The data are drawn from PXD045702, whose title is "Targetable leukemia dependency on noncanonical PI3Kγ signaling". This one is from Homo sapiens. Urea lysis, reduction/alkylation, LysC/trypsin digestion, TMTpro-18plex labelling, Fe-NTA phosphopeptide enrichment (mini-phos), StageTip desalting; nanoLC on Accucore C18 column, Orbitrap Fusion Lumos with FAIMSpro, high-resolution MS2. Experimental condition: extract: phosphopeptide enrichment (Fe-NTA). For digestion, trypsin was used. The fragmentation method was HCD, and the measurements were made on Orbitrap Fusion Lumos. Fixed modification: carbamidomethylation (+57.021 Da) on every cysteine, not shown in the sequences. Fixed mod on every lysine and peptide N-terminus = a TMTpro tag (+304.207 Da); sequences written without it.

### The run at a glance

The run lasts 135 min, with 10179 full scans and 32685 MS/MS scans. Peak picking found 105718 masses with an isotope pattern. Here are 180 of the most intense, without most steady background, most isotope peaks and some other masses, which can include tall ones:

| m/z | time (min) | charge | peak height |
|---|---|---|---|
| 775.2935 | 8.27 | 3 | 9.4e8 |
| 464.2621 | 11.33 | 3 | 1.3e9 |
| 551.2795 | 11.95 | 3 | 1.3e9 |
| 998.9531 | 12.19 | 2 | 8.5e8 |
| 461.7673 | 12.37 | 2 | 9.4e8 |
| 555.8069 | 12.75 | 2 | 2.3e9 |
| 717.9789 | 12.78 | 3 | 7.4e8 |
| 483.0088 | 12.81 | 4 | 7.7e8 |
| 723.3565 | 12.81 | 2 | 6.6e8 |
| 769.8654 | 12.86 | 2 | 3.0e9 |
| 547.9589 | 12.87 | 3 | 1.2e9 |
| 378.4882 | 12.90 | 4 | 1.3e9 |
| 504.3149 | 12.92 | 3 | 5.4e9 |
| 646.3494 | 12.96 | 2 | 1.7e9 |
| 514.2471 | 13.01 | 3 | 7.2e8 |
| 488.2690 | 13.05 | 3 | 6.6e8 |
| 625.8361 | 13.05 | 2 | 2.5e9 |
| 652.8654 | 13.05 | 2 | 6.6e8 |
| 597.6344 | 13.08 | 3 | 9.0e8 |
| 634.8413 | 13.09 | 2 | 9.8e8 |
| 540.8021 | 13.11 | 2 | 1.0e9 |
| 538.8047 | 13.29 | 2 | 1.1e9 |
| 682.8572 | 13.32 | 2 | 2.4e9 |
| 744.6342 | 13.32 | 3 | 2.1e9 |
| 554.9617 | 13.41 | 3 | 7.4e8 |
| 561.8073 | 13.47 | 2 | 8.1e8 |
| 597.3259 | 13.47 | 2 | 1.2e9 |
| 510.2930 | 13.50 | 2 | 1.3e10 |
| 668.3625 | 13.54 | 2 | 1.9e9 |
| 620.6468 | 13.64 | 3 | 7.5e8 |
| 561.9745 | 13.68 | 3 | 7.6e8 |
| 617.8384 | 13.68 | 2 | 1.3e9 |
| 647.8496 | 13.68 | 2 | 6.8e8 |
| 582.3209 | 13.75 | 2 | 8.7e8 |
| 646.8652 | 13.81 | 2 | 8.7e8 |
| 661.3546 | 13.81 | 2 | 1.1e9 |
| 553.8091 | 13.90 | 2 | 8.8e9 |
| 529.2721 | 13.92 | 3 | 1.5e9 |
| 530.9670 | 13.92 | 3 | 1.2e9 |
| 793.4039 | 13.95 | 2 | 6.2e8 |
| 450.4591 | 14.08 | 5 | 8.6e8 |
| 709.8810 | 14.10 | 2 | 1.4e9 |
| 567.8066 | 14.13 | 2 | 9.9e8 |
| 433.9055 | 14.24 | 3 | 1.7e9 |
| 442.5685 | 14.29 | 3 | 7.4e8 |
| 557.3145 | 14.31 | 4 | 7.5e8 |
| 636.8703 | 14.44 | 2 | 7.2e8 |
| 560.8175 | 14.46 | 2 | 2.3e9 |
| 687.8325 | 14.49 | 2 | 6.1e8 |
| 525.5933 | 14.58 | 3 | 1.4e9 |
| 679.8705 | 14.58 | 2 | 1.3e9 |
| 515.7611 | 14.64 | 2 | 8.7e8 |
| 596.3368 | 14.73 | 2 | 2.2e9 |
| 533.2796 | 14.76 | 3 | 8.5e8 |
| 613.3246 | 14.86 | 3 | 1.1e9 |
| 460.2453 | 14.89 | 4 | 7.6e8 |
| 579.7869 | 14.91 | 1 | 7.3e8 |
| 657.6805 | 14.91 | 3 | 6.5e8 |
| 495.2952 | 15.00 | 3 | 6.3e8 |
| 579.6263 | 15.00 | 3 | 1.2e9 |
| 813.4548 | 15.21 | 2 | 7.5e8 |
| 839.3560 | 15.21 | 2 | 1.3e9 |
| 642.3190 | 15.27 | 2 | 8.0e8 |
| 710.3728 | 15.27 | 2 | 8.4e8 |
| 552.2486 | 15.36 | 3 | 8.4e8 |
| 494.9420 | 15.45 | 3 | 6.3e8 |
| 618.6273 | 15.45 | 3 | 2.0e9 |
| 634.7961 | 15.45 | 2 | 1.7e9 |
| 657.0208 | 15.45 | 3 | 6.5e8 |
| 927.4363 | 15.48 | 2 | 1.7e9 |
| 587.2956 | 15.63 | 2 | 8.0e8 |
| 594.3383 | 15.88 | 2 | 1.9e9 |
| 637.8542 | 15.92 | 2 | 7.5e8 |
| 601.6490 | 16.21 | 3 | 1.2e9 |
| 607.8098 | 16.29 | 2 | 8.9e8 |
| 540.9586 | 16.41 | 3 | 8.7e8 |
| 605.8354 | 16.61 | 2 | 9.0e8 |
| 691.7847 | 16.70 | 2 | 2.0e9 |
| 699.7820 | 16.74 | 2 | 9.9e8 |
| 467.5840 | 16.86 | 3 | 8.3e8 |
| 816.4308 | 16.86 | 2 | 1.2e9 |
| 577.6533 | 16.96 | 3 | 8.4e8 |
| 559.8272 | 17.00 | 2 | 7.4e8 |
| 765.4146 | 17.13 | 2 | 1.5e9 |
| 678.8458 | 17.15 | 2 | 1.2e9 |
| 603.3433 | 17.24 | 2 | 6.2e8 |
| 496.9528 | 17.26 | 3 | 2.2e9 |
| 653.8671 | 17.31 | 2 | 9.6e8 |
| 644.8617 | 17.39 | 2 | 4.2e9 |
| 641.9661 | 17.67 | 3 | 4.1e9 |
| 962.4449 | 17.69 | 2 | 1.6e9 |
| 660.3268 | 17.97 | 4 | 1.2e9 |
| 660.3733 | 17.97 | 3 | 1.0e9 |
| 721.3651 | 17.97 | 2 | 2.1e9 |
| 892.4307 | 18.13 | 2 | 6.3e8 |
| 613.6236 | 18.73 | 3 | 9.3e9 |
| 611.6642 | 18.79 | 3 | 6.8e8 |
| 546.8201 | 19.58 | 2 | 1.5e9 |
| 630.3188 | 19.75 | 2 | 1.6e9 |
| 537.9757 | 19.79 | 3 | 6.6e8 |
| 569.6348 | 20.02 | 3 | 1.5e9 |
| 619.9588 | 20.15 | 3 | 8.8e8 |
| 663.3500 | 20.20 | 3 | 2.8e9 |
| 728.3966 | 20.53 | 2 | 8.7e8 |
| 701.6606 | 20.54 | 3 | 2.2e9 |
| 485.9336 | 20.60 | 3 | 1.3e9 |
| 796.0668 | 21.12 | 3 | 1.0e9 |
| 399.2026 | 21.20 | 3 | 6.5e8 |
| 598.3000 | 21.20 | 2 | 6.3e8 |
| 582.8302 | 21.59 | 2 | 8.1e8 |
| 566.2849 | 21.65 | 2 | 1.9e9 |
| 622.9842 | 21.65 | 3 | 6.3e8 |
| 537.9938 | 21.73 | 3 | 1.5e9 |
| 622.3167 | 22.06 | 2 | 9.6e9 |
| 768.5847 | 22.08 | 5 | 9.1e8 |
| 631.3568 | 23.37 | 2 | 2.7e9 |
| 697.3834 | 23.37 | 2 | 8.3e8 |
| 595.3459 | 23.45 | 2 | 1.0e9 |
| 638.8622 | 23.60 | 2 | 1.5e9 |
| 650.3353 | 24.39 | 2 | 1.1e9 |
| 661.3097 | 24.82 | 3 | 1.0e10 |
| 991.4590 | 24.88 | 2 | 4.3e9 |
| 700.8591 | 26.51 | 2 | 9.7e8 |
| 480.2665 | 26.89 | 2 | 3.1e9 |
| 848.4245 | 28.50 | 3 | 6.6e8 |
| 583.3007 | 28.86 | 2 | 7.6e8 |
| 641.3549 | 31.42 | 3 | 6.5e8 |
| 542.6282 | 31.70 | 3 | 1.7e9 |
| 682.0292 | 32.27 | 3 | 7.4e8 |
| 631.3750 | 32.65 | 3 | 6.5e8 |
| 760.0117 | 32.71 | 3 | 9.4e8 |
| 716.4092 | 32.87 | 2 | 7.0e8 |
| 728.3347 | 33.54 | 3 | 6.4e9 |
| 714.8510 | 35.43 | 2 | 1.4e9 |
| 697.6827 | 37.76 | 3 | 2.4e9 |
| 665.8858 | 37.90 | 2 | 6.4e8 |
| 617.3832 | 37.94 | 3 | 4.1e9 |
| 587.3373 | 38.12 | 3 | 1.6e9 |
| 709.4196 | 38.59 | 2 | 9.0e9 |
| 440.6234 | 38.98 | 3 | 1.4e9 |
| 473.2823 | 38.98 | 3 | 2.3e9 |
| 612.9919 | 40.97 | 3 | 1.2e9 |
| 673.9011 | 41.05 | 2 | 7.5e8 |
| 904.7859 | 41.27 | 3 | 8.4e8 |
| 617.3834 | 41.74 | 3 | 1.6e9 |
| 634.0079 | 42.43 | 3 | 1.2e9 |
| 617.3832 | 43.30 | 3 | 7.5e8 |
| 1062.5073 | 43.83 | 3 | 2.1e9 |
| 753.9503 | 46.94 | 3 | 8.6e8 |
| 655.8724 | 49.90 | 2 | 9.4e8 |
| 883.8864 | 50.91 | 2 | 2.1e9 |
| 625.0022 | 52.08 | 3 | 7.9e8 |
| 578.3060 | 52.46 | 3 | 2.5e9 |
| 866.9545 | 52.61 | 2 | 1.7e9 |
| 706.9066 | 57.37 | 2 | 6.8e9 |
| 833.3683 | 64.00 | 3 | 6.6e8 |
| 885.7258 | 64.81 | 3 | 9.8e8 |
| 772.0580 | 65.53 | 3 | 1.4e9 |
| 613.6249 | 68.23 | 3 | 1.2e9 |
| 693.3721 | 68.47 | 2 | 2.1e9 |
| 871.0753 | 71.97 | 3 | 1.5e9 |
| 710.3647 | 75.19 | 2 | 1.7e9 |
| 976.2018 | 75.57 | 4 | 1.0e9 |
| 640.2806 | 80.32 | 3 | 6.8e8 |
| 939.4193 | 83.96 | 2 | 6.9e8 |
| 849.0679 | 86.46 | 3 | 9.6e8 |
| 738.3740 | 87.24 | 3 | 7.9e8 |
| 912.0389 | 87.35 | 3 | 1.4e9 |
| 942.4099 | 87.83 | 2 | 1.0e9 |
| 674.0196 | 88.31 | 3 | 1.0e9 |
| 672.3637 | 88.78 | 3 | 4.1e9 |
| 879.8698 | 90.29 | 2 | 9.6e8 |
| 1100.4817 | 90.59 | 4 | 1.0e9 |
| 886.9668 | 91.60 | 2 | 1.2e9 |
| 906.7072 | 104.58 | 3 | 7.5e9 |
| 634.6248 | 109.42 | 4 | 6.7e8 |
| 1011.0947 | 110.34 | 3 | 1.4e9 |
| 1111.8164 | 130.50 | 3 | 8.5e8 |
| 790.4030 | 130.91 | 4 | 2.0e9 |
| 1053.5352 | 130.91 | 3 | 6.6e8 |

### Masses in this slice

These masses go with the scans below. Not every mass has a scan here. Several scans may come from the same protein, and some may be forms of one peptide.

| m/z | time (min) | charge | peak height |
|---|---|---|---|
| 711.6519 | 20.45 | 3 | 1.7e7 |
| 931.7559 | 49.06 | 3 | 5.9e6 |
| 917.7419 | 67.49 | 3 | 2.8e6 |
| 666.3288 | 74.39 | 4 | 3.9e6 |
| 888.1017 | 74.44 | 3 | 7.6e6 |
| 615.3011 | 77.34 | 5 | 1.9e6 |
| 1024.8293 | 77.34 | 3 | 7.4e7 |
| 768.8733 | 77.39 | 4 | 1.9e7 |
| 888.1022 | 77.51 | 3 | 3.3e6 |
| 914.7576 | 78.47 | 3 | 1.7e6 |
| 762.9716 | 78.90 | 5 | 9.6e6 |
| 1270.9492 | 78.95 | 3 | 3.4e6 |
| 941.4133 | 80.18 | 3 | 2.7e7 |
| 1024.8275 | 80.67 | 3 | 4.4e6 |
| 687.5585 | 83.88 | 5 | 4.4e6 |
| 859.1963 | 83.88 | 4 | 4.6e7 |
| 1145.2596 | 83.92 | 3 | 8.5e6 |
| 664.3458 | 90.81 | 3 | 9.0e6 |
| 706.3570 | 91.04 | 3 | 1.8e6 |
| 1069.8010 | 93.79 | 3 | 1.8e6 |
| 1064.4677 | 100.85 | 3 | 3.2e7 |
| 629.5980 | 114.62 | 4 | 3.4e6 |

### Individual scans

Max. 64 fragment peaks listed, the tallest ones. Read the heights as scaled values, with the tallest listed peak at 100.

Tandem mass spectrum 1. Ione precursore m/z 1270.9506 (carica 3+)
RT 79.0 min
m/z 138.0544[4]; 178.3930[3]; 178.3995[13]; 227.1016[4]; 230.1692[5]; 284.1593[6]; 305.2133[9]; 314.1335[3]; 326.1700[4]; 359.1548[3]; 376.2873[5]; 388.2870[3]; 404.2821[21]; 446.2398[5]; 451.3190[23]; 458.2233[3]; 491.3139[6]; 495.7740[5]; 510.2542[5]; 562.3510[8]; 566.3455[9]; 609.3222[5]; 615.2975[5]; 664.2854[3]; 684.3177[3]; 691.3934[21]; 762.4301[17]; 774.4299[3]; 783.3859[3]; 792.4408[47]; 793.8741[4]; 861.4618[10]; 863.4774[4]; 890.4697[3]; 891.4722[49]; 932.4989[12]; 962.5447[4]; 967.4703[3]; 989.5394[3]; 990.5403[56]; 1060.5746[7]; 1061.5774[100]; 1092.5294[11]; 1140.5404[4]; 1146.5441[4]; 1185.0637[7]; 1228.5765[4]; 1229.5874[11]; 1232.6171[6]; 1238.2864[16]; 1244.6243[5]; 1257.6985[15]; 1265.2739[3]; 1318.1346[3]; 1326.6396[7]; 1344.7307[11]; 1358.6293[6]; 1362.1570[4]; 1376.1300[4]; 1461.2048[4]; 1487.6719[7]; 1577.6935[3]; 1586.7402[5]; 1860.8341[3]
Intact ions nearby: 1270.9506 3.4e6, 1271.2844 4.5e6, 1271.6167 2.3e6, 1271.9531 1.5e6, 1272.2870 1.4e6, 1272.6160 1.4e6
Shortlist: {"VSAEAEVAPVSPEVTQEVVEEHCAS(ph)PEDK": "almost certain"}
Assigned peaks: 227.10 = internal-PE, 284.16 = internal-PVS, 305.21 = intact tag, 314.13 = internal-SPE, 326.17 = internal-PEV, 359.15 = internal-TQE, 376.29 = a1, 404.28 = b1, 451.32 = y1, 458.22 = internal-EVTQ, 491.31 = b2, 510.25 = internal-PVSPE, 562.35 = b3, 566.35 = y2, 609.32 = internal-PVSPEV, 615.30 = y8-H3PO4 2+, 664.29 = y8 2+, 684.32 = internal-PEVTQE, 691.39 = b4, 762.43 = b5, 774.43 = y4-H2O, 792.44 = y4, 793.87 = y11-H3PO4 2+, 861.46 = y5-H3PO4, 863.48 = a6, 891.47 = b6, 932.50 = y6-H3PO4, 962.54 = a7, 990.54 = b7, 1061.58 = b8, 1092.53 = y7-H3PO4, 1185.06 = y18-H3PO4 2+, 1228.58 = y19-H3PO4 2+, 1229.59 = y8-H3PO4, 1238.29 = precursor-H3PO4 3+, 1257.70 = b10, 1265.27 = precursor-NH3 3+, 1326.64 = y21-H3PO4 2+, 1344.73 = b11, 1358.63 = y9-H3PO4, 1362.16 = y22-H3PO4 2+, 1461.20 = b25-H3PO4 2+, 1487.67 = y10-H3PO4, 1586.74 = y11-H3PO4

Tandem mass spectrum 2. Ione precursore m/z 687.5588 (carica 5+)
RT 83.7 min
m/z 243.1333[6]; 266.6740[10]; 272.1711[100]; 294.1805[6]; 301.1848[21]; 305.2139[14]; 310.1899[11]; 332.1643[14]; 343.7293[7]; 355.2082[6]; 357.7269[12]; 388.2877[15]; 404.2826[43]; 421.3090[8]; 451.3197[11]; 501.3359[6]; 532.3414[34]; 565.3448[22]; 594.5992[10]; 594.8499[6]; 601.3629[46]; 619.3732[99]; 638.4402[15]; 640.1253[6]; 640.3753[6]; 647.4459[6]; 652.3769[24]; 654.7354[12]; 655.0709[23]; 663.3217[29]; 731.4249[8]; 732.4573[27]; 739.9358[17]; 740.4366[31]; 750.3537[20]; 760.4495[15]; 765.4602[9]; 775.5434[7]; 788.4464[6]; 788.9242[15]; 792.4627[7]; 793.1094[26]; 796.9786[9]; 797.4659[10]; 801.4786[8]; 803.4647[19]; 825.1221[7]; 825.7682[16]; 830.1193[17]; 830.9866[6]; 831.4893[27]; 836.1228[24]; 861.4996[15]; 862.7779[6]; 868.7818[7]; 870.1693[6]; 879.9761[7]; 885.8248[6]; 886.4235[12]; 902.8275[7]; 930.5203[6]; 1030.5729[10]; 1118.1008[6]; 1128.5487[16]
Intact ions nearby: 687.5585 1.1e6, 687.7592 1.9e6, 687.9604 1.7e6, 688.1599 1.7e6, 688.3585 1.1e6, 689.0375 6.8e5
Shortlist: {"VQSLEGEKLS(ph)PKS(ph)DISPLT(ph)PR": "almost certain"}
Assigned peaks: 243.13 = internal-LE, 272.17 = y2, 305.21 = intact tag, 332.16 = y5 2+, 355.21 = y3-H3PO4, 404.28 = b1, 532.34 = b2, 565.34 = y5-H3PO4, 601.36 = b3-H2O, 619.37 = b3, 652.38 = y6-H3PO4, 663.32 = y5, 731.42 = b8-H2O 2+, 732.46 = b4, 740.44 = b8 2+, 750.35 = y6, 765.46 = y7-H3PO4, 788.92 = y11-H3PO4 2+, 796.98 = b9 2+, 831.49 = b10-H3PO4 2+, 861.50 = b5

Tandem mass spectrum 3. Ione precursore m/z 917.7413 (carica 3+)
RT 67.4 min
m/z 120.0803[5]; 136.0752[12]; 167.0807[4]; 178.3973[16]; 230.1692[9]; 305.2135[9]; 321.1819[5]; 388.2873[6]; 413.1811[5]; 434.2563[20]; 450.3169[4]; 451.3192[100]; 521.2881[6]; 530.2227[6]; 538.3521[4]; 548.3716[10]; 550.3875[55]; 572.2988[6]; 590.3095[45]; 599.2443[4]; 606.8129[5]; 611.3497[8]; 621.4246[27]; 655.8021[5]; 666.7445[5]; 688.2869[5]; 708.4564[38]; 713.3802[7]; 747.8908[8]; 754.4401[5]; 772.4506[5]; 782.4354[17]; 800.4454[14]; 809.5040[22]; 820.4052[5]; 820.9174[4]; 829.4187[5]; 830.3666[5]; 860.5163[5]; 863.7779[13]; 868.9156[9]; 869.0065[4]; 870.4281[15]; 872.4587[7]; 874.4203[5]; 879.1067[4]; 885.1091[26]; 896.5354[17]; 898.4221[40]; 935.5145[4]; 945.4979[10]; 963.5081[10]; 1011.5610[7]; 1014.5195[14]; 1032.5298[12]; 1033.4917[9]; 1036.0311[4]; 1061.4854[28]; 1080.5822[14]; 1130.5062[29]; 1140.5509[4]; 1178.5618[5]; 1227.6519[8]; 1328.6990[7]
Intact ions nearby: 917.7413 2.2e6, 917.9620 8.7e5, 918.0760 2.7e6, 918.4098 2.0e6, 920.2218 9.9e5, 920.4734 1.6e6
Shortlist: {"ESS(ph)PLYS(ph)PTFS(ph)DSTSAVK": "almost certain"}
Assigned peaks: 120.08 = Imm-F, 136.08 = Imm-Y, 305.21 = intact tag, 434.26 = b1, 451.32 = y1, 521.29 = b2, 550.39 = y2, 590.31 = b3-H3PO4, 621.42 = y3, 688.29 = b3, 708.46 = y4, 713.38 = y11-H3PO4 2+, 800.45 = b5-H3PO4, 809.50 = y5, 870.43 = a5, 896.54 = y6, 898.42 = b5, 963.51 = b6-H3PO4, 1011.56 = y7, 1033.49 = a6, 1061.49 = b6, 1080.58 = y8-H3PO4, 1130.51 = b7-H3PO4, 1178.56 = y8, 1227.65 = y9-H3PO4, 1328.70 = y10-H3PO4

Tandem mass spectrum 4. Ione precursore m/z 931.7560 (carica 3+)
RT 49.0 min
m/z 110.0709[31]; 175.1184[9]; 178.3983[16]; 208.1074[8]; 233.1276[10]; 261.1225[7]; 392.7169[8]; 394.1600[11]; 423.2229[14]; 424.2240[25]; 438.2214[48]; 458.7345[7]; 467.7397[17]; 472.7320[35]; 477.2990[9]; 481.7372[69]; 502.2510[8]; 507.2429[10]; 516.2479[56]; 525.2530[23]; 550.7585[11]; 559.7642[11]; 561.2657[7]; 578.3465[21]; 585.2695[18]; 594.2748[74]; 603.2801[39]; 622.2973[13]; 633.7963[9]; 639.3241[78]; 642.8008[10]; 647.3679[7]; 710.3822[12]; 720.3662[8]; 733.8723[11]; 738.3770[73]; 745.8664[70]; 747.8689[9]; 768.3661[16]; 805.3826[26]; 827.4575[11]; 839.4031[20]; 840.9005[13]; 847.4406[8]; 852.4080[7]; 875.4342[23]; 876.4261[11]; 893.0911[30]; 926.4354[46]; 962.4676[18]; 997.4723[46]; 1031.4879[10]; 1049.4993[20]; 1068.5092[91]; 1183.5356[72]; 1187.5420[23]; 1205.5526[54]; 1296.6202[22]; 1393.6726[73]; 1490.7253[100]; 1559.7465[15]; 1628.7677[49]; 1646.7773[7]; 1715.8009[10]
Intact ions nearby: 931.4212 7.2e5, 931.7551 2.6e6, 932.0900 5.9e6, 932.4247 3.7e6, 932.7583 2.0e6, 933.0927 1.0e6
Shortlist: {"TATCHSSSS(ph)PPIDAASAEPYGFR": "more likely than not", "TATCHSSS(ph)SPPIDAASAEPYGFR": "less likely"}
Positional isomers that this scan does not fully resolve.
Assigned peaks, assuming the first: 110.07 = Imm-H, 175.12 = y1, 233.13 = internal-PY-CO, 261.12 = internal-PY, 423.22 = internal-PPID, 438.22 = b5 2+, 472.73 = b6-H2O 2+, 477.30 = b2, 481.74 = b6 2+, 516.25 = b7-H2O 2+, 525.25 = b7 2+, 559.76 = b8-H2O 2+, 578.35 = b3, 603.28 = b9-H3PO4 2+, 622.30 = y5-NH3, 639.32 = y5, 710.38 = a4, 720.37 = b4-H2O, 738.38 = b4, 745.87 = y14 2+, 768.37 = y6, 839.40 = y7, 847.44 = a5, 875.43 = b5, 926.44 = y8, 962.47 = b6, 997.47 = y9, 1031.49 = b7-H2O, 1049.50 = b7, 1068.51 = y10, 1183.54 = y11, 1187.54 = b21-H3PO4 2+, 1205.55 = b9-H3PO4, 1296.62 = y12, 1393.67 = y13, 1490.73 = y14, 1559.75 = y15-H3PO4, 1646.78 = y16-H3PO4

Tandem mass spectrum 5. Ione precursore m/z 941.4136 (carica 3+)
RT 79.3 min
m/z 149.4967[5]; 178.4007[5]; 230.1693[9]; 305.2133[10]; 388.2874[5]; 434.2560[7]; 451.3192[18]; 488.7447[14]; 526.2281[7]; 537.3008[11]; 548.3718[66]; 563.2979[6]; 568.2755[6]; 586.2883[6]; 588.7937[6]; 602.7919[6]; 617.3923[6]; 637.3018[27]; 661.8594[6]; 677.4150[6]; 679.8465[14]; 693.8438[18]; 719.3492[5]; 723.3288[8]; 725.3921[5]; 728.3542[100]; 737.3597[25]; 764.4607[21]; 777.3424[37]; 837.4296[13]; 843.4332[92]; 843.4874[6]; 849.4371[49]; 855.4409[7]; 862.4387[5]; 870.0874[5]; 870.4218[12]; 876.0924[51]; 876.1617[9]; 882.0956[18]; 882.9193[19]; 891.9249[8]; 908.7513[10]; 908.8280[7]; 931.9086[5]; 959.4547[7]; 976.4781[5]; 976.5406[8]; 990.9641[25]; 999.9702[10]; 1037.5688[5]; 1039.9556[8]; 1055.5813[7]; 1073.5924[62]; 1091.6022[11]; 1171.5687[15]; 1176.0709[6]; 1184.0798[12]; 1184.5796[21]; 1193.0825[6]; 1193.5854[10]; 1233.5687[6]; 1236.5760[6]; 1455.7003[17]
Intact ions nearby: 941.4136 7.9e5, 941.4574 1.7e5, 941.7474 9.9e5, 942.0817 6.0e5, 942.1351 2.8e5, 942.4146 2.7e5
Shortlist: {"EECPRPMS(ph)IS(ph)PPDFS(ph)PK": "almost certain"}
Assigned peaks: 305.21 = intact tag, 434.26 = b1, 451.32 = y1, 488.74 = b5 2+, 537.30 = y7-H3PO4 2+, 548.37 = y2, 563.30 = b2, 586.29 = y7 2+, 602.79 = b7 2+, 617.39 = y3-H3PO4, 637.30 = b8-H3PO4 2+, 693.84 = b9-H3PO4 2+, 723.33 = b3, 764.46 = y4-H3PO4, 777.34 = b10-H3PO4 2+, 862.44 = y4, 908.75 = precursor-H3PO4 3+, 931.91 = b13-H3PO4 2+, 959.45 = b5-NH3, 976.48 = b5, 976.54 = y6-H3PO4, 1073.59 = y7-H3PO4, 1171.57 = y7

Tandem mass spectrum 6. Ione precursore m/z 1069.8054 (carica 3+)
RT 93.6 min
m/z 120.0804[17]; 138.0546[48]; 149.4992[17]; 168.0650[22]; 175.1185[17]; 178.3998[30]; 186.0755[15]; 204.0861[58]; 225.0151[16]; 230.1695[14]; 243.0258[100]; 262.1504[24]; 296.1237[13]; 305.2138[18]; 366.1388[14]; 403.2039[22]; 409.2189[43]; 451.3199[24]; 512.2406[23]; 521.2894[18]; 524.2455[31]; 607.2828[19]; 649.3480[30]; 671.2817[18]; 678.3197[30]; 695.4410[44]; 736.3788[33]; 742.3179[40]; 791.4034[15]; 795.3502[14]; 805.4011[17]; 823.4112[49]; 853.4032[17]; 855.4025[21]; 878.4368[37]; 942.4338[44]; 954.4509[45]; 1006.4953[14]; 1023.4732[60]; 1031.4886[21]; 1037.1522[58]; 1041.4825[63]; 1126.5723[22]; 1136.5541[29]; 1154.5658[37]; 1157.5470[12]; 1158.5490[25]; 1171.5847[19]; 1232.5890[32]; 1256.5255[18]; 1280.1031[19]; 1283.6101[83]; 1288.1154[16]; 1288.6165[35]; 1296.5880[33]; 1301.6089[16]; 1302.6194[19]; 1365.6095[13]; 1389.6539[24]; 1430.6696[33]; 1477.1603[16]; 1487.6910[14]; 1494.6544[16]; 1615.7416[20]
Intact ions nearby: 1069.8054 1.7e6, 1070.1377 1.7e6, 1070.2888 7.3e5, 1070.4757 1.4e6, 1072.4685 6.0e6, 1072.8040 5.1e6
Shortlist: {"SEQSSMSIEFGQES(ph)PEQSLAM(ox)DFSR": "highly likely"}
Assigned peaks: 120.08 = Imm-F, 175.12 = y1, 262.15 = y2, 305.21 = intact tag, 409.22 = y3, 521.29 = b2, 524.25 = y4, 607.28 = y5-CH4SO, 649.35 = b3, 671.28 = y5, 678.32 = y6-CH4SO, 736.38 = b4, 742.32 = y6, 791.40 = y7-CH4SO, 805.40 = b5-H2O, 823.41 = b5, 855.40 = y7, 878.44 = y8-CH4SO, 942.43 = y8, 954.45 = b6, 1006.50 = y9-CH4SO, 1023.47 = b7-H2O, 1041.48 = b7, 1126.57 = a8, 1136.55 = b8-H2O, 1154.57 = b8, 1232.59 = y11-CH4SO, 1283.61 = b9, 1296.59 = y11, 1365.61 = y12-H3PO4, 1430.67 = b10, 1487.69 = b11, 1494.65 = y13-H3PO4

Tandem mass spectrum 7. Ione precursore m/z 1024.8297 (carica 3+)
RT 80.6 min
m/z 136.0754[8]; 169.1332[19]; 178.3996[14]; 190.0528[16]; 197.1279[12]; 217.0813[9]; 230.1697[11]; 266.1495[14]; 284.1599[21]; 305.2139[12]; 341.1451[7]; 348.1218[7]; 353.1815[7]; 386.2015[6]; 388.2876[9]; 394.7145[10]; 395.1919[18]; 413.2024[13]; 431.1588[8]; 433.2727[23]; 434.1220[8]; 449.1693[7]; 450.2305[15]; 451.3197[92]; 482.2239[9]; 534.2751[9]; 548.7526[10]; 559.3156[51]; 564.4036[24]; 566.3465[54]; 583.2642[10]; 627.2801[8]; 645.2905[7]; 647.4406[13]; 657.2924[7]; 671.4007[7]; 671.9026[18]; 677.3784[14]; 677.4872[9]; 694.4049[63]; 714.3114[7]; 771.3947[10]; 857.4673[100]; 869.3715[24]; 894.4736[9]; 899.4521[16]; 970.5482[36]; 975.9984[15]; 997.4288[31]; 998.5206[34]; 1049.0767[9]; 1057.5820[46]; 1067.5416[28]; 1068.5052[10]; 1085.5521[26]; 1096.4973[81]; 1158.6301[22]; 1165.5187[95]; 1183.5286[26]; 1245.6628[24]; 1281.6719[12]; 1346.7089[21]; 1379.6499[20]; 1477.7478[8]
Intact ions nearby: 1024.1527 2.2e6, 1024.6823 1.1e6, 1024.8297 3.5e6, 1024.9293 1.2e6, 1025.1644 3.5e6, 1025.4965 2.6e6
Shortlist: {"QGS(ph)PDQVSPVSEMTSTSLYQDK": "almost certain"}
Assigned peaks: 136.08 = Imm-Y, 169.13 = internal-PV-CO, 197.13 = internal-PV, 217.08 = internal-SE, 266.15 = internal-VSP-H2O, 284.16 = internal-VSP, 305.21 = intact tag, 341.15 = internal-PDQ, 348.12 = internal-SEM, 413.20 = internal-PVSE, 433.27 = b1, 449.17 = internal-SEMT, 451.32 = y1, 559.32 = b3-H3PO4, 566.35 = y2, 645.29 = internal-PVSEMT, 657.29 = b3, 677.38 = y3-NH3, 694.40 = y3, 771.39 = b5-H3PO4, 857.47 = y4, 869.37 = b5, 899.45 = b6-H3PO4, 970.55 = y5, 997.43 = b6, 998.52 = b7-H3PO4, 1057.58 = y6, 1068.51 = a7, 1085.55 = b8-H3PO4, 1096.50 = b7, 1158.63 = y7, 1165.52 = b8-H2O, 1183.53 = b8, 1245.66 = y8, 1281.67 = b10-H3PO4, 1346.71 = y9, 1379.65 = b10, 1477.75 = y10

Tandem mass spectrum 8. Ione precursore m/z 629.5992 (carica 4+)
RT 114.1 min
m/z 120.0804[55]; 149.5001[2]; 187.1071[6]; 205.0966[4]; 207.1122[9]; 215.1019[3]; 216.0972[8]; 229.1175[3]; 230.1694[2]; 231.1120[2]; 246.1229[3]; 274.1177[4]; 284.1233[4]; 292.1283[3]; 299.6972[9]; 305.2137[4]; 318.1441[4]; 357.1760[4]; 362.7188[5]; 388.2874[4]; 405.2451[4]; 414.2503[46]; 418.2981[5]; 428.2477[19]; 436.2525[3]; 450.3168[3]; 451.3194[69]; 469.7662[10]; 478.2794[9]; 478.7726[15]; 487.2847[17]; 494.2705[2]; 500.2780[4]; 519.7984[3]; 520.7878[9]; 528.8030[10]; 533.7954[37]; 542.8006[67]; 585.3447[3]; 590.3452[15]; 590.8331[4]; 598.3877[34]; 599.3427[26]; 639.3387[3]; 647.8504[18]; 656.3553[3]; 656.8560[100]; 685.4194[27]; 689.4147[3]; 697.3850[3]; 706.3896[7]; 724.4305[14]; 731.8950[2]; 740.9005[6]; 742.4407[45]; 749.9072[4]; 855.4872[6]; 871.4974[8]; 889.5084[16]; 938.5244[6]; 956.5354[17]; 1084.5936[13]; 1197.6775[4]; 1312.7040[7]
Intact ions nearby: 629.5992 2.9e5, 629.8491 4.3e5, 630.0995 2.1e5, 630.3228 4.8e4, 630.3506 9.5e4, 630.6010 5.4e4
Shortlist: {"LGDVS(-h2o)PTQIDVSQFGSFK": "highly likely"}
Assigned peaks: 120.08 = Imm-F, 187.11 = internal-VS, 205.10 = internal-FG, 215.10 = internal-DV, 216.10 = internal-SQ, 229.12 = internal-ID, 274.12 = internal-FGS-H2O, 284.12 = internal-DVS(-h2o), 292.13 = internal-FGS, 299.70 = y2 2+, 305.21 = intact tag, 357.18 = internal-QID, 362.72 = y4-H2O 2+, 418.30 = b1, 436.25 = y5-H2O 2+, 451.32 = y1, 500.28 = y6-H2O 2+, 590.35 = b3, 598.39 = y2, 685.42 = y3, 689.41 = b4, 724.43 = y4-H2O, 742.44 = y4, 855.49 = b6, 871.50 = y5-H2O, 889.51 = y5, 938.52 = b7-H2O, 956.54 = b7, 1084.59 = b8, 1197.68 = b9, 1312.70 = b10

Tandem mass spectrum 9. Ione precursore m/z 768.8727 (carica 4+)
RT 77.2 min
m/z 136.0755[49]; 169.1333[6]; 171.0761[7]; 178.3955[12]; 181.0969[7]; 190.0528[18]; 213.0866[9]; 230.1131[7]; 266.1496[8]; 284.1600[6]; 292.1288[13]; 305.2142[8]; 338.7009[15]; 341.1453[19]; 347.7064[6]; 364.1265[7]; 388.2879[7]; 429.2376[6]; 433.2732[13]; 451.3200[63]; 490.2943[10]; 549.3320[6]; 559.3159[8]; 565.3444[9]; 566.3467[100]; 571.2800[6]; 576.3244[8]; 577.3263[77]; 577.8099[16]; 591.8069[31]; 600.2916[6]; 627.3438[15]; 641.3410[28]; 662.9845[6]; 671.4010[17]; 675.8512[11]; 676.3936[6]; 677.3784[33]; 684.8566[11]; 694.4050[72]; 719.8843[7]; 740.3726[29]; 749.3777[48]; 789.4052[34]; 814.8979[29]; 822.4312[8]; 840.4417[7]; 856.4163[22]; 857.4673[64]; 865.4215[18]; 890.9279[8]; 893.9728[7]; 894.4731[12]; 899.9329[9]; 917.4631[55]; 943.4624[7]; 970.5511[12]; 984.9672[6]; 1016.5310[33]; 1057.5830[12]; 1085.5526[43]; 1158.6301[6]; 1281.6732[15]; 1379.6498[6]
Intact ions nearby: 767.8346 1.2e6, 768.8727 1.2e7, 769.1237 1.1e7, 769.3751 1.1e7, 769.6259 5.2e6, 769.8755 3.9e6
Same neutral mass as scan 7, at another charge, but 3 min earlier. A modification may sit on another residue here, which would move the fragments between the two sites. The peaks in common include that scan's b10, y1, y2, y3, y4, y5, y6 and y7.
Shortlist: {"QGSPDQVS(ph)PVSEMTSTSLYQDK": "almost certain"}
Assigned peaks: 136.08 = Imm-Y, 213.09 = internal-PD, 266.15 = internal-PVS-H2O, 284.16 = internal-PVS, 292.13 = internal-YQ, 305.21 = intact tag, 338.70 = y3-H2O 2+, 341.15 = internal-PDQ, 347.71 = y3 2+, 364.13 = internal-VS(ph)P, 429.24 = y4 2+, 433.27 = b1, 451.32 = y1, 490.29 = b2, 549.33 = a3, 559.32 = b3-H2O, 566.35 = y2, 577.33 = b3, 676.39 = y3-H2O, 677.38 = y3-NH3, 694.41 = y3, 789.41 = b5, 840.44 = y4-NH3, 857.47 = y4, 917.46 = b6, 970.55 = y5, 1016.53 = b7, 1057.58 = y6, 1085.55 = b8-H3PO4, 1158.63 = y7, 1281.67 = b10-H3PO4, 1379.65 = b10

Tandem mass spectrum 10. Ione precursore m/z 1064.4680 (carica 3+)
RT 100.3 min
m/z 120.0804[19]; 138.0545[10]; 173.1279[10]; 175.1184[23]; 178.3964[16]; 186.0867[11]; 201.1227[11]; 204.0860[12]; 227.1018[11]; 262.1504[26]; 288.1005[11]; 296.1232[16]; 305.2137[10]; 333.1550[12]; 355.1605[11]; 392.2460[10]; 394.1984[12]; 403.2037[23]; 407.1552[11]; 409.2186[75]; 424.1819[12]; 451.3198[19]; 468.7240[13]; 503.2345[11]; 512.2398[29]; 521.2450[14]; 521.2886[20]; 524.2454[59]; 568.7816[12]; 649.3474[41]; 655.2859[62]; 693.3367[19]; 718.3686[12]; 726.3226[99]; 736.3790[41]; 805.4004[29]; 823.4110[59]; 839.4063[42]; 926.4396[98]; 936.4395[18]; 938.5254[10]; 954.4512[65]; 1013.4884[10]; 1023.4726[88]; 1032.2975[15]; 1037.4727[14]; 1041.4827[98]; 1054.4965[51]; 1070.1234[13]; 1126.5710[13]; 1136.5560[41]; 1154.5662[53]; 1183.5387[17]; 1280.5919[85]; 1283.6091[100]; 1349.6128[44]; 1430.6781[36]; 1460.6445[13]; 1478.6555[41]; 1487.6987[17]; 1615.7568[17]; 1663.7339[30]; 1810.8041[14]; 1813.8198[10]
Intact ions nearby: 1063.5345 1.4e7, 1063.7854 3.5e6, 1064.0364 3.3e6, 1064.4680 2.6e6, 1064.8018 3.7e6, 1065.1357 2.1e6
Relative to scan 6, the neutral mass is about 16.01 Da lighter. Shared peaks include scan 6's b8, b9, b10, b11, y1, y2, y3 and y4. Shifted by that mass: that scan's y6 to 726.32, y7 to 839.41, y8 to 926.44, y11 to 1280.59.
Shortlist: {"SEQSSMSIEFGQES(ph)PEQSLAMDFSR": "almost certain"}
Assigned peaks: 120.08 = Imm-F, 173.13 = internal-SI-CO, 175.12 = y1, 186.09 = internal-GQ, 201.12 = internal-SI, 227.10 = internal-PE, 262.15 = y2, 305.21 = intact tag, 333.16 = internal-FGQ, 355.16 = internal-PEQ, 392.25 = b1, 403.20 = internal-SLAM, 409.22 = y3, 521.29 = b2, 524.25 = y4, 649.35 = b3, 655.29 = y5, 718.37 = b4-H2O, 726.32 = y6, 736.38 = b4, 805.40 = b5-H2O, 823.41 = b5, 839.41 = y7, 926.44 = y8, 936.44 = b6-H2O, 954.45 = b6, 1013.49 = a7, 1023.47 = b7-H2O, 1037.47 = y9-NH3, 1041.48 = b7, 1054.50 = y9, 1126.57 = a8, 1136.56 = b8-H2O, 1154.57 = b8, 1183.54 = y10, 1280.59 = y11, 1283.61 = b9, 1349.61 = y12-H3PO4, 1430.68 = b10, 1478.66 = y13-H3PO4, 1487.70 = b11, 1615.76 = b12, 1663.73 = y15-H3PO4, 1810.80 = y16-H3PO4, 1813.82 = b14-H3PO4

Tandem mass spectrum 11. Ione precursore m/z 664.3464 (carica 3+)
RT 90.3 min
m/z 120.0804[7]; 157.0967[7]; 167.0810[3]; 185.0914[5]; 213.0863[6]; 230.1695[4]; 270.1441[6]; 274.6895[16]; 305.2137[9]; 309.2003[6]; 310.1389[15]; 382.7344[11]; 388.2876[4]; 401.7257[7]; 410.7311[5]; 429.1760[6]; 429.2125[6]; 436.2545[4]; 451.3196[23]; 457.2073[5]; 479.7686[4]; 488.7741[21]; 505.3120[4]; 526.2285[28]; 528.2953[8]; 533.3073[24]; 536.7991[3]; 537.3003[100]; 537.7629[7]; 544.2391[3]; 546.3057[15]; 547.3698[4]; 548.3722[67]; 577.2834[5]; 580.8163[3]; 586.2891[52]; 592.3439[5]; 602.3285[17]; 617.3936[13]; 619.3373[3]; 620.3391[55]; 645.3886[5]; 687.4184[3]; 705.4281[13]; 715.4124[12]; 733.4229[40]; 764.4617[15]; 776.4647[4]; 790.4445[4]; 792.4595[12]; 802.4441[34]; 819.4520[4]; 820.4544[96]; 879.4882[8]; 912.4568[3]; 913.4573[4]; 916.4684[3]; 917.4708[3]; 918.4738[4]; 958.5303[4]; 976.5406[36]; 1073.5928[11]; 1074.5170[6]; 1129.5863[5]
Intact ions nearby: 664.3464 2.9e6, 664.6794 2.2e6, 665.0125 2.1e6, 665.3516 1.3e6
Against scan 5, the neutral mass is about 831.20 Da lighter. Shared peaks include that scan's y1, y2 and y7 2+.
Shortlist: {"PMSISPPDFS(ph)PK": "almost certain"}
Assigned peaks: 120.08 = Imm-F, 157.10 = internal-SP-CO, 167.08 = internal-SP-H2O, 185.09 = internal-SP, 213.09 = internal-PD, 274.69 = y2 2+, 305.21 = intact tag, 309.20 = y3-H3PO4 2+, 310.14 = internal-PPD, 382.73 = y4-H3PO4 2+, 451.32 = y1, 457.21 = internal-PPDF, 488.77 = y6-H3PO4 2+, 505.31 = a2, 533.31 = b2, 537.30 = y7-H3PO4 2+, 537.76 = y6 2+, 548.37 = y2, 577.28 = y7-H2O 2+, 580.82 = y8-H3PO4 2+, 586.29 = y7 2+, 592.34 = a3, 602.33 = b3-H2O, 617.39 = y3-H3PO4, 620.34 = b3, 705.43 = a4, 715.41 = b4-H2O, 733.42 = b4, 764.46 = y4-H3PO4, 792.46 = a5, 802.44 = b5-H2O, 820.45 = b5, 879.49 = y5-H3PO4, 976.54 = y6-H3PO4, 1073.59 = y7-H3PO4, 1074.52 = y6, 1129.59 = b8

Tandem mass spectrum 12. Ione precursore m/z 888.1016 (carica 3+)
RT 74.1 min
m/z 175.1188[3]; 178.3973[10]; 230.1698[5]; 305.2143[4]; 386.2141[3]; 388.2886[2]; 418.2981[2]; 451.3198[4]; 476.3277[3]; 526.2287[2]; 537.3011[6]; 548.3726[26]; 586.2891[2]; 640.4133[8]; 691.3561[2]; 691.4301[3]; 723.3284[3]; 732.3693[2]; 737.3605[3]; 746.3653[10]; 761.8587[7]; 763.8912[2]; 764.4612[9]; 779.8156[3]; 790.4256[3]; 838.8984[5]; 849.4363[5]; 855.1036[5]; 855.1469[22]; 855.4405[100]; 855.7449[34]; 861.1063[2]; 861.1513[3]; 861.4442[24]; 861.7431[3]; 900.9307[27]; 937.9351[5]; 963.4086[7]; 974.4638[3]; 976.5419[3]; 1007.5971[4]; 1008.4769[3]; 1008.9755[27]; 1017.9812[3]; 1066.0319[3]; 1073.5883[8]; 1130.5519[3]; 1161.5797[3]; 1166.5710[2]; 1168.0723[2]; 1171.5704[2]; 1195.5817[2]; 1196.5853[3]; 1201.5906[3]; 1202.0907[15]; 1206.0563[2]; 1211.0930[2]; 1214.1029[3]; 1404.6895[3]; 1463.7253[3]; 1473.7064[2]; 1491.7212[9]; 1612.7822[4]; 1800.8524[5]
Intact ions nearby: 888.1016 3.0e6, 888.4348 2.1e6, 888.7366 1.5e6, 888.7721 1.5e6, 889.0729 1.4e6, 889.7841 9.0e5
Against scan 5, this peptide measures about 159.94 Da lighter. The peaks in common include that scan's b3, y1, y2, y7 and y7 2+.
Shortlist: {"EECPRPMSISPPDFS(ph)PK": "almost certain"}
Assigned peaks: 305.21 = intact tag, 451.32 = y1, 537.30 = y7-H3PO4 2+, 548.37 = y2, 586.29 = y7 2+, 723.33 = b3, 737.36 = b10-H2O 2+, 746.37 = b10 2+, 764.46 = y4-H3PO4, 855.44 = precursor-H3PO4 3+, 900.93 = b13 2+, 974.46 = b14 2+, 976.54 = y6-H3PO4, 1008.98 = b15-H3PO4 2+, 1066.03 = y16-H3PO4 2+, 1073.59 = y7-H3PO4, 1171.57 = y7, 1404.69 = b9, 1463.73 = a10, 1473.71 = b10-H2O, 1491.72 = b10, 1800.85 = b13

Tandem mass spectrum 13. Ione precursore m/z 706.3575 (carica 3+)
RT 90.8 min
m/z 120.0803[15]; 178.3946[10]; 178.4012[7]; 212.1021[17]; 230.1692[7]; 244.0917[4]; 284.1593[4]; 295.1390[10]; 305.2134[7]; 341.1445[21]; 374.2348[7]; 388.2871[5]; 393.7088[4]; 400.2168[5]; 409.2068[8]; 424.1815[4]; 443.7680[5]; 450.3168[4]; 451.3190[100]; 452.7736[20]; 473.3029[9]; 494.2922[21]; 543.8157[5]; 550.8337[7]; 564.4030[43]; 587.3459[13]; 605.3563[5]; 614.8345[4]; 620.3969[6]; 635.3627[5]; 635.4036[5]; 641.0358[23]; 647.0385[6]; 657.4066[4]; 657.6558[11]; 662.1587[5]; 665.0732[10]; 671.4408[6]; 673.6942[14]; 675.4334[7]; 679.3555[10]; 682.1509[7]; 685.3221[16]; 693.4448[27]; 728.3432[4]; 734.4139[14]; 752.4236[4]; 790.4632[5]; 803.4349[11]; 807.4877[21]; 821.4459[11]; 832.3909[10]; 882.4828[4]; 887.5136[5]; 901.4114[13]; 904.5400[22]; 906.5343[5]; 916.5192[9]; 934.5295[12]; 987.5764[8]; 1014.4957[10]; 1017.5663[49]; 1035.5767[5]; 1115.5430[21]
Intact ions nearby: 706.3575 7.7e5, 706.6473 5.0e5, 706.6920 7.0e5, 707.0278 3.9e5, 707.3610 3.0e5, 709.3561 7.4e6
Shortlist: {"S(ph)VNFSLT(ph)PNEIK": "almost certain"}
Assigned peaks: 120.08 = Imm-F, 212.10 = internal-PN, 244.09 = internal-NE, 305.21 = intact tag, 341.14 = internal-PNE, 443.77 = y5-H2O 2+, 451.32 = y1, 452.77 = y5 2+, 473.30 = b2-H3PO4, 494.29 = y6-H3PO4 2+, 550.83 = y7-H3PO4 2+, 564.40 = y2, 587.35 = b3-H3PO4, 673.69 = precursor-H3PO4 3+, 675.43 = y3-H2O, 685.32 = b3, 693.44 = y3, 734.41 = b4-H3PO4, 790.46 = y4-NH3, 807.49 = y4, 821.45 = b5-H3PO4, 832.39 = b4, 887.51 = y5-NH3, 901.41 = b5-H2O, 904.54 = y5, 934.53 = b6-H3PO4, 987.58 = y6-H3PO4, 1014.50 = b6-H2O, 1115.54 = b7-H3PO4

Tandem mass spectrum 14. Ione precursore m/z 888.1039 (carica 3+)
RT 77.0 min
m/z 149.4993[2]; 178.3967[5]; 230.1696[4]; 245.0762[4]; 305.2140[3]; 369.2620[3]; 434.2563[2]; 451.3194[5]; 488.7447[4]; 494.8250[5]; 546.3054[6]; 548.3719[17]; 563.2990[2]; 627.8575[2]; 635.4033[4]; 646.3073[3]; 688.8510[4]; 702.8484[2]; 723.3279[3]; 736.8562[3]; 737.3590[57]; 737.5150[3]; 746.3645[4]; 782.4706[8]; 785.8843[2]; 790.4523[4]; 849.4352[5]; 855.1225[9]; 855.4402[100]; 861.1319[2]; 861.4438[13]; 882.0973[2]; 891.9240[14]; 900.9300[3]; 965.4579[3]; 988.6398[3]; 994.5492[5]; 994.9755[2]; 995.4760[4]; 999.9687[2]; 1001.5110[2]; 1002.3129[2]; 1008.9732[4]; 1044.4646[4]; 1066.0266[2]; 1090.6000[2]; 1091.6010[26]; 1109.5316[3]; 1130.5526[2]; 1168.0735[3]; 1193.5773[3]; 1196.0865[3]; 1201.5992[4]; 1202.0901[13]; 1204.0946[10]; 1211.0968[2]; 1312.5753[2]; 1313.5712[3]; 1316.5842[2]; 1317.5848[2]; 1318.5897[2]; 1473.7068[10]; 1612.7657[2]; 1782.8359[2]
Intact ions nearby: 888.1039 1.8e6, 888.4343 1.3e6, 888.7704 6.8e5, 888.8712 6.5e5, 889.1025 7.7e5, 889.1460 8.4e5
The same precursor as scan 12, but 3 min later. A modification may sit on another residue here, which would move the fragments between the two sites. Shared peaks include that scan's b3, y1 and y2.
Shortlist: {"EECPRPMSIS(ph)PPDFSPK": "almost certain"}
Assigned peaks: 305.21 = intact tag, 434.26 = b1, 451.32 = y1, 488.74 = b5 2+, 546.31 = y7 2+, 548.37 = y2, 563.30 = b2, 635.40 = y3, 646.31 = b8 2+, 702.85 = b9 2+, 723.33 = b3, 737.36 = b10-H3PO4 2+, 782.47 = y4, 785.88 = b11-H3PO4 2+, 855.44 = precursor-H3PO4 3+, 882.10 = precursor-H2O 3+, 891.92 = b13-H3PO4 2+, 965.46 = b14-H3PO4 2+, 994.55 = y6, 1001.51 = y15-H3PO4 2+, 1008.97 = b15-H3PO4 2+, 1066.03 = y16-H3PO4 2+, 1091.60 = y7, 1473.71 = b10-H3PO4, 1782.84 = b13-H3PO4

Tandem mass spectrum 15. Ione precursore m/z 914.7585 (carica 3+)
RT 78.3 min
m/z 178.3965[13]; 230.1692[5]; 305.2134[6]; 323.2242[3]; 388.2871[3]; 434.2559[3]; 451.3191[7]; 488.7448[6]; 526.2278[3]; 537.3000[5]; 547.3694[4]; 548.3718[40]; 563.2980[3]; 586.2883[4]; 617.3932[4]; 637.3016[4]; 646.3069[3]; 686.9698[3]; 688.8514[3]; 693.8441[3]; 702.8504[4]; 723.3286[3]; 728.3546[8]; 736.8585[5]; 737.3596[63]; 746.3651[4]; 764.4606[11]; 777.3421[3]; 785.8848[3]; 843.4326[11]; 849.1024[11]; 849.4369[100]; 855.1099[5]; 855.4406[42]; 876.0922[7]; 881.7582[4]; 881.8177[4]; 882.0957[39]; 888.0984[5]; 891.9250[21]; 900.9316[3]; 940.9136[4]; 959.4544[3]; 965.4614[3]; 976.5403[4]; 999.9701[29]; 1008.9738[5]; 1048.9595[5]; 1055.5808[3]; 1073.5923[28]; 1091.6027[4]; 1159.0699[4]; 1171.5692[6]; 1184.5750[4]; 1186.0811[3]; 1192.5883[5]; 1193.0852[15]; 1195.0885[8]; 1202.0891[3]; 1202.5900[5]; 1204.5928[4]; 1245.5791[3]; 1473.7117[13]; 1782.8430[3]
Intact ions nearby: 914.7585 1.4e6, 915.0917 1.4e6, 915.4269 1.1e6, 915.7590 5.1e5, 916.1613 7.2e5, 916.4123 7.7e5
Against scan 14, the neutral mass is about 79.96 Da heavier. Shared peaks include that scan's b1, b2, b3, b5 2+, b8 2+, b9 2+, y1 and y2. Moved by the same mass, divided by the ion's charge: that scan's y7 to 1171.57, y7 2+ to 586.29.
Shortlist: {"EECPRPMSIS(ph)PPDFS(ph)PK": "more likely than not", "EECPRPMS(ph)ISPPDFS(ph)PK": "less likely"}
Positional isomers that this scan does not fully resolve.
Assigned peaks, assuming the first: 305.21 = intact tag, 434.26 = b1, 451.32 = y1, 488.74 = b5 2+, 537.30 = y7-H3PO4 2+, 548.37 = y2, 563.30 = b2, 586.29 = y7 2+, 617.39 = y3-H3PO4, 637.30 = b8-H2O 2+, 646.31 = b8 2+, 693.84 = b9-H2O 2+, 702.85 = b9 2+, 723.33 = b3, 737.36 = b10-H3PO4 2+, 764.46 = y4-H3PO4, 777.34 = b10-H2O 2+, 785.88 = b11-H3PO4 2+, 882.10 = precursor-H3PO4 3+, 891.93 = b13-H3PO4 2+, 940.91 = b13 2+, 959.45 = b5-NH3, 965.46 = b14-H3PO4 2+, 976.54 = y6-H3PO4, 1048.96 = b15-H3PO4 2+, 1073.59 = y7-H3PO4, 1171.57 = y7, 1473.71 = b10-H3PO4, 1782.84 = b13-H3PO4

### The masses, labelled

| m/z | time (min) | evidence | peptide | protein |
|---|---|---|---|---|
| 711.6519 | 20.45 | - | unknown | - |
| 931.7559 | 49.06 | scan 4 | TATCHSSSS(ph)PPIDAASAEPYGFR (site uncertain) | MAP1B |
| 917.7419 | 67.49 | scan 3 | ESS(ph)PLYS(ph)PTFS(ph)DSTSAVK | MAP1B |
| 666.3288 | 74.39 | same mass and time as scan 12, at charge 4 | EECPRPMSISPPDFS(ph)PK | MAP1B |
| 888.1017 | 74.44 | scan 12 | EECPRPMSISPPDFS(ph)PK | MAP1B |
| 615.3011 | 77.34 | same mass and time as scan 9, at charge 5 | QGSPDQVS(ph)PVSEMTSTSLYQDK | MAP1B |
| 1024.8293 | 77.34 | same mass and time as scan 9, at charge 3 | QGSPDQVS(ph)PVSEMTSTSLYQDK | MAP1B |
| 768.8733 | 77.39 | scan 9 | QGSPDQVS(ph)PVSEMTSTSLYQDK | MAP1B |
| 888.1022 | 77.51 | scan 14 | EECPRPMSIS(ph)PPDFSPK | MAP1B |
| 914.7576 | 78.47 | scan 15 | EECPRPMSIS(ph)PPDFS(ph)PK (site uncertain) | MAP1B |
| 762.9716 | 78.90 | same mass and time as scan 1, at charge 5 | VSAEAEVAPVSPEVTQEVVEEHCAS(ph)PEDK | MAP1B |
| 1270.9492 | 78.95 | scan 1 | VSAEAEVAPVSPEVTQEVVEEHCAS(ph)PEDK | MAP1B |
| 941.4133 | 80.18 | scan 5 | EECPRPMS(ph)IS(ph)PPDFS(ph)PK | MAP1B |
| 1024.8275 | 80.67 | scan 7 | QGS(ph)PDQVSPVSEMTSTSLYQDK | MAP1B |
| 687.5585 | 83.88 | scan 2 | VQSLEGEKLS(ph)PKS(ph)DISPLT(ph)PR | MAP1B |
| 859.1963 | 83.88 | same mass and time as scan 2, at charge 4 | VQSLEGEKLS(ph)PKS(ph)DISPLT(ph)PR | MAP1B |
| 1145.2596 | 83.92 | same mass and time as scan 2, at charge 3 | VQSLEGEKLS(ph)PKS(ph)DISPLT(ph)PR | MAP1B |
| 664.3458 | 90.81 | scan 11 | PMSISPPDFS(ph)PK | MAP1B |
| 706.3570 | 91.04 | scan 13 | S(ph)VNFSLT(ph)PNEIK | MAP1B |
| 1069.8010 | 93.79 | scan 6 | SEQSSMSIEFGQES(ph)PEQSLAM(ox)DFSR | MAP1B |
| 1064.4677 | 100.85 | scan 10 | SEQSSMSIEFGQES(ph)PEQSLAMDFSR | MAP1B |
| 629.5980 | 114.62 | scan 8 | LGDVS(-h2o)PTQIDVSQFGSFK | MAP1B |

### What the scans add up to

- Scans 1, 2, 3, 4, 5, 6, 7, 8, 9, 10, 11, 12, 13, 14 and 15: 10 peptides of Microtubule-associated protein 1B (MAP1B, P46821). These scans cover residues 1276-1316, 1436-1457, 1497-1514, 1611-1627, 1640-1664, 1770-1808 and 1811-1833 of its 2468 residues.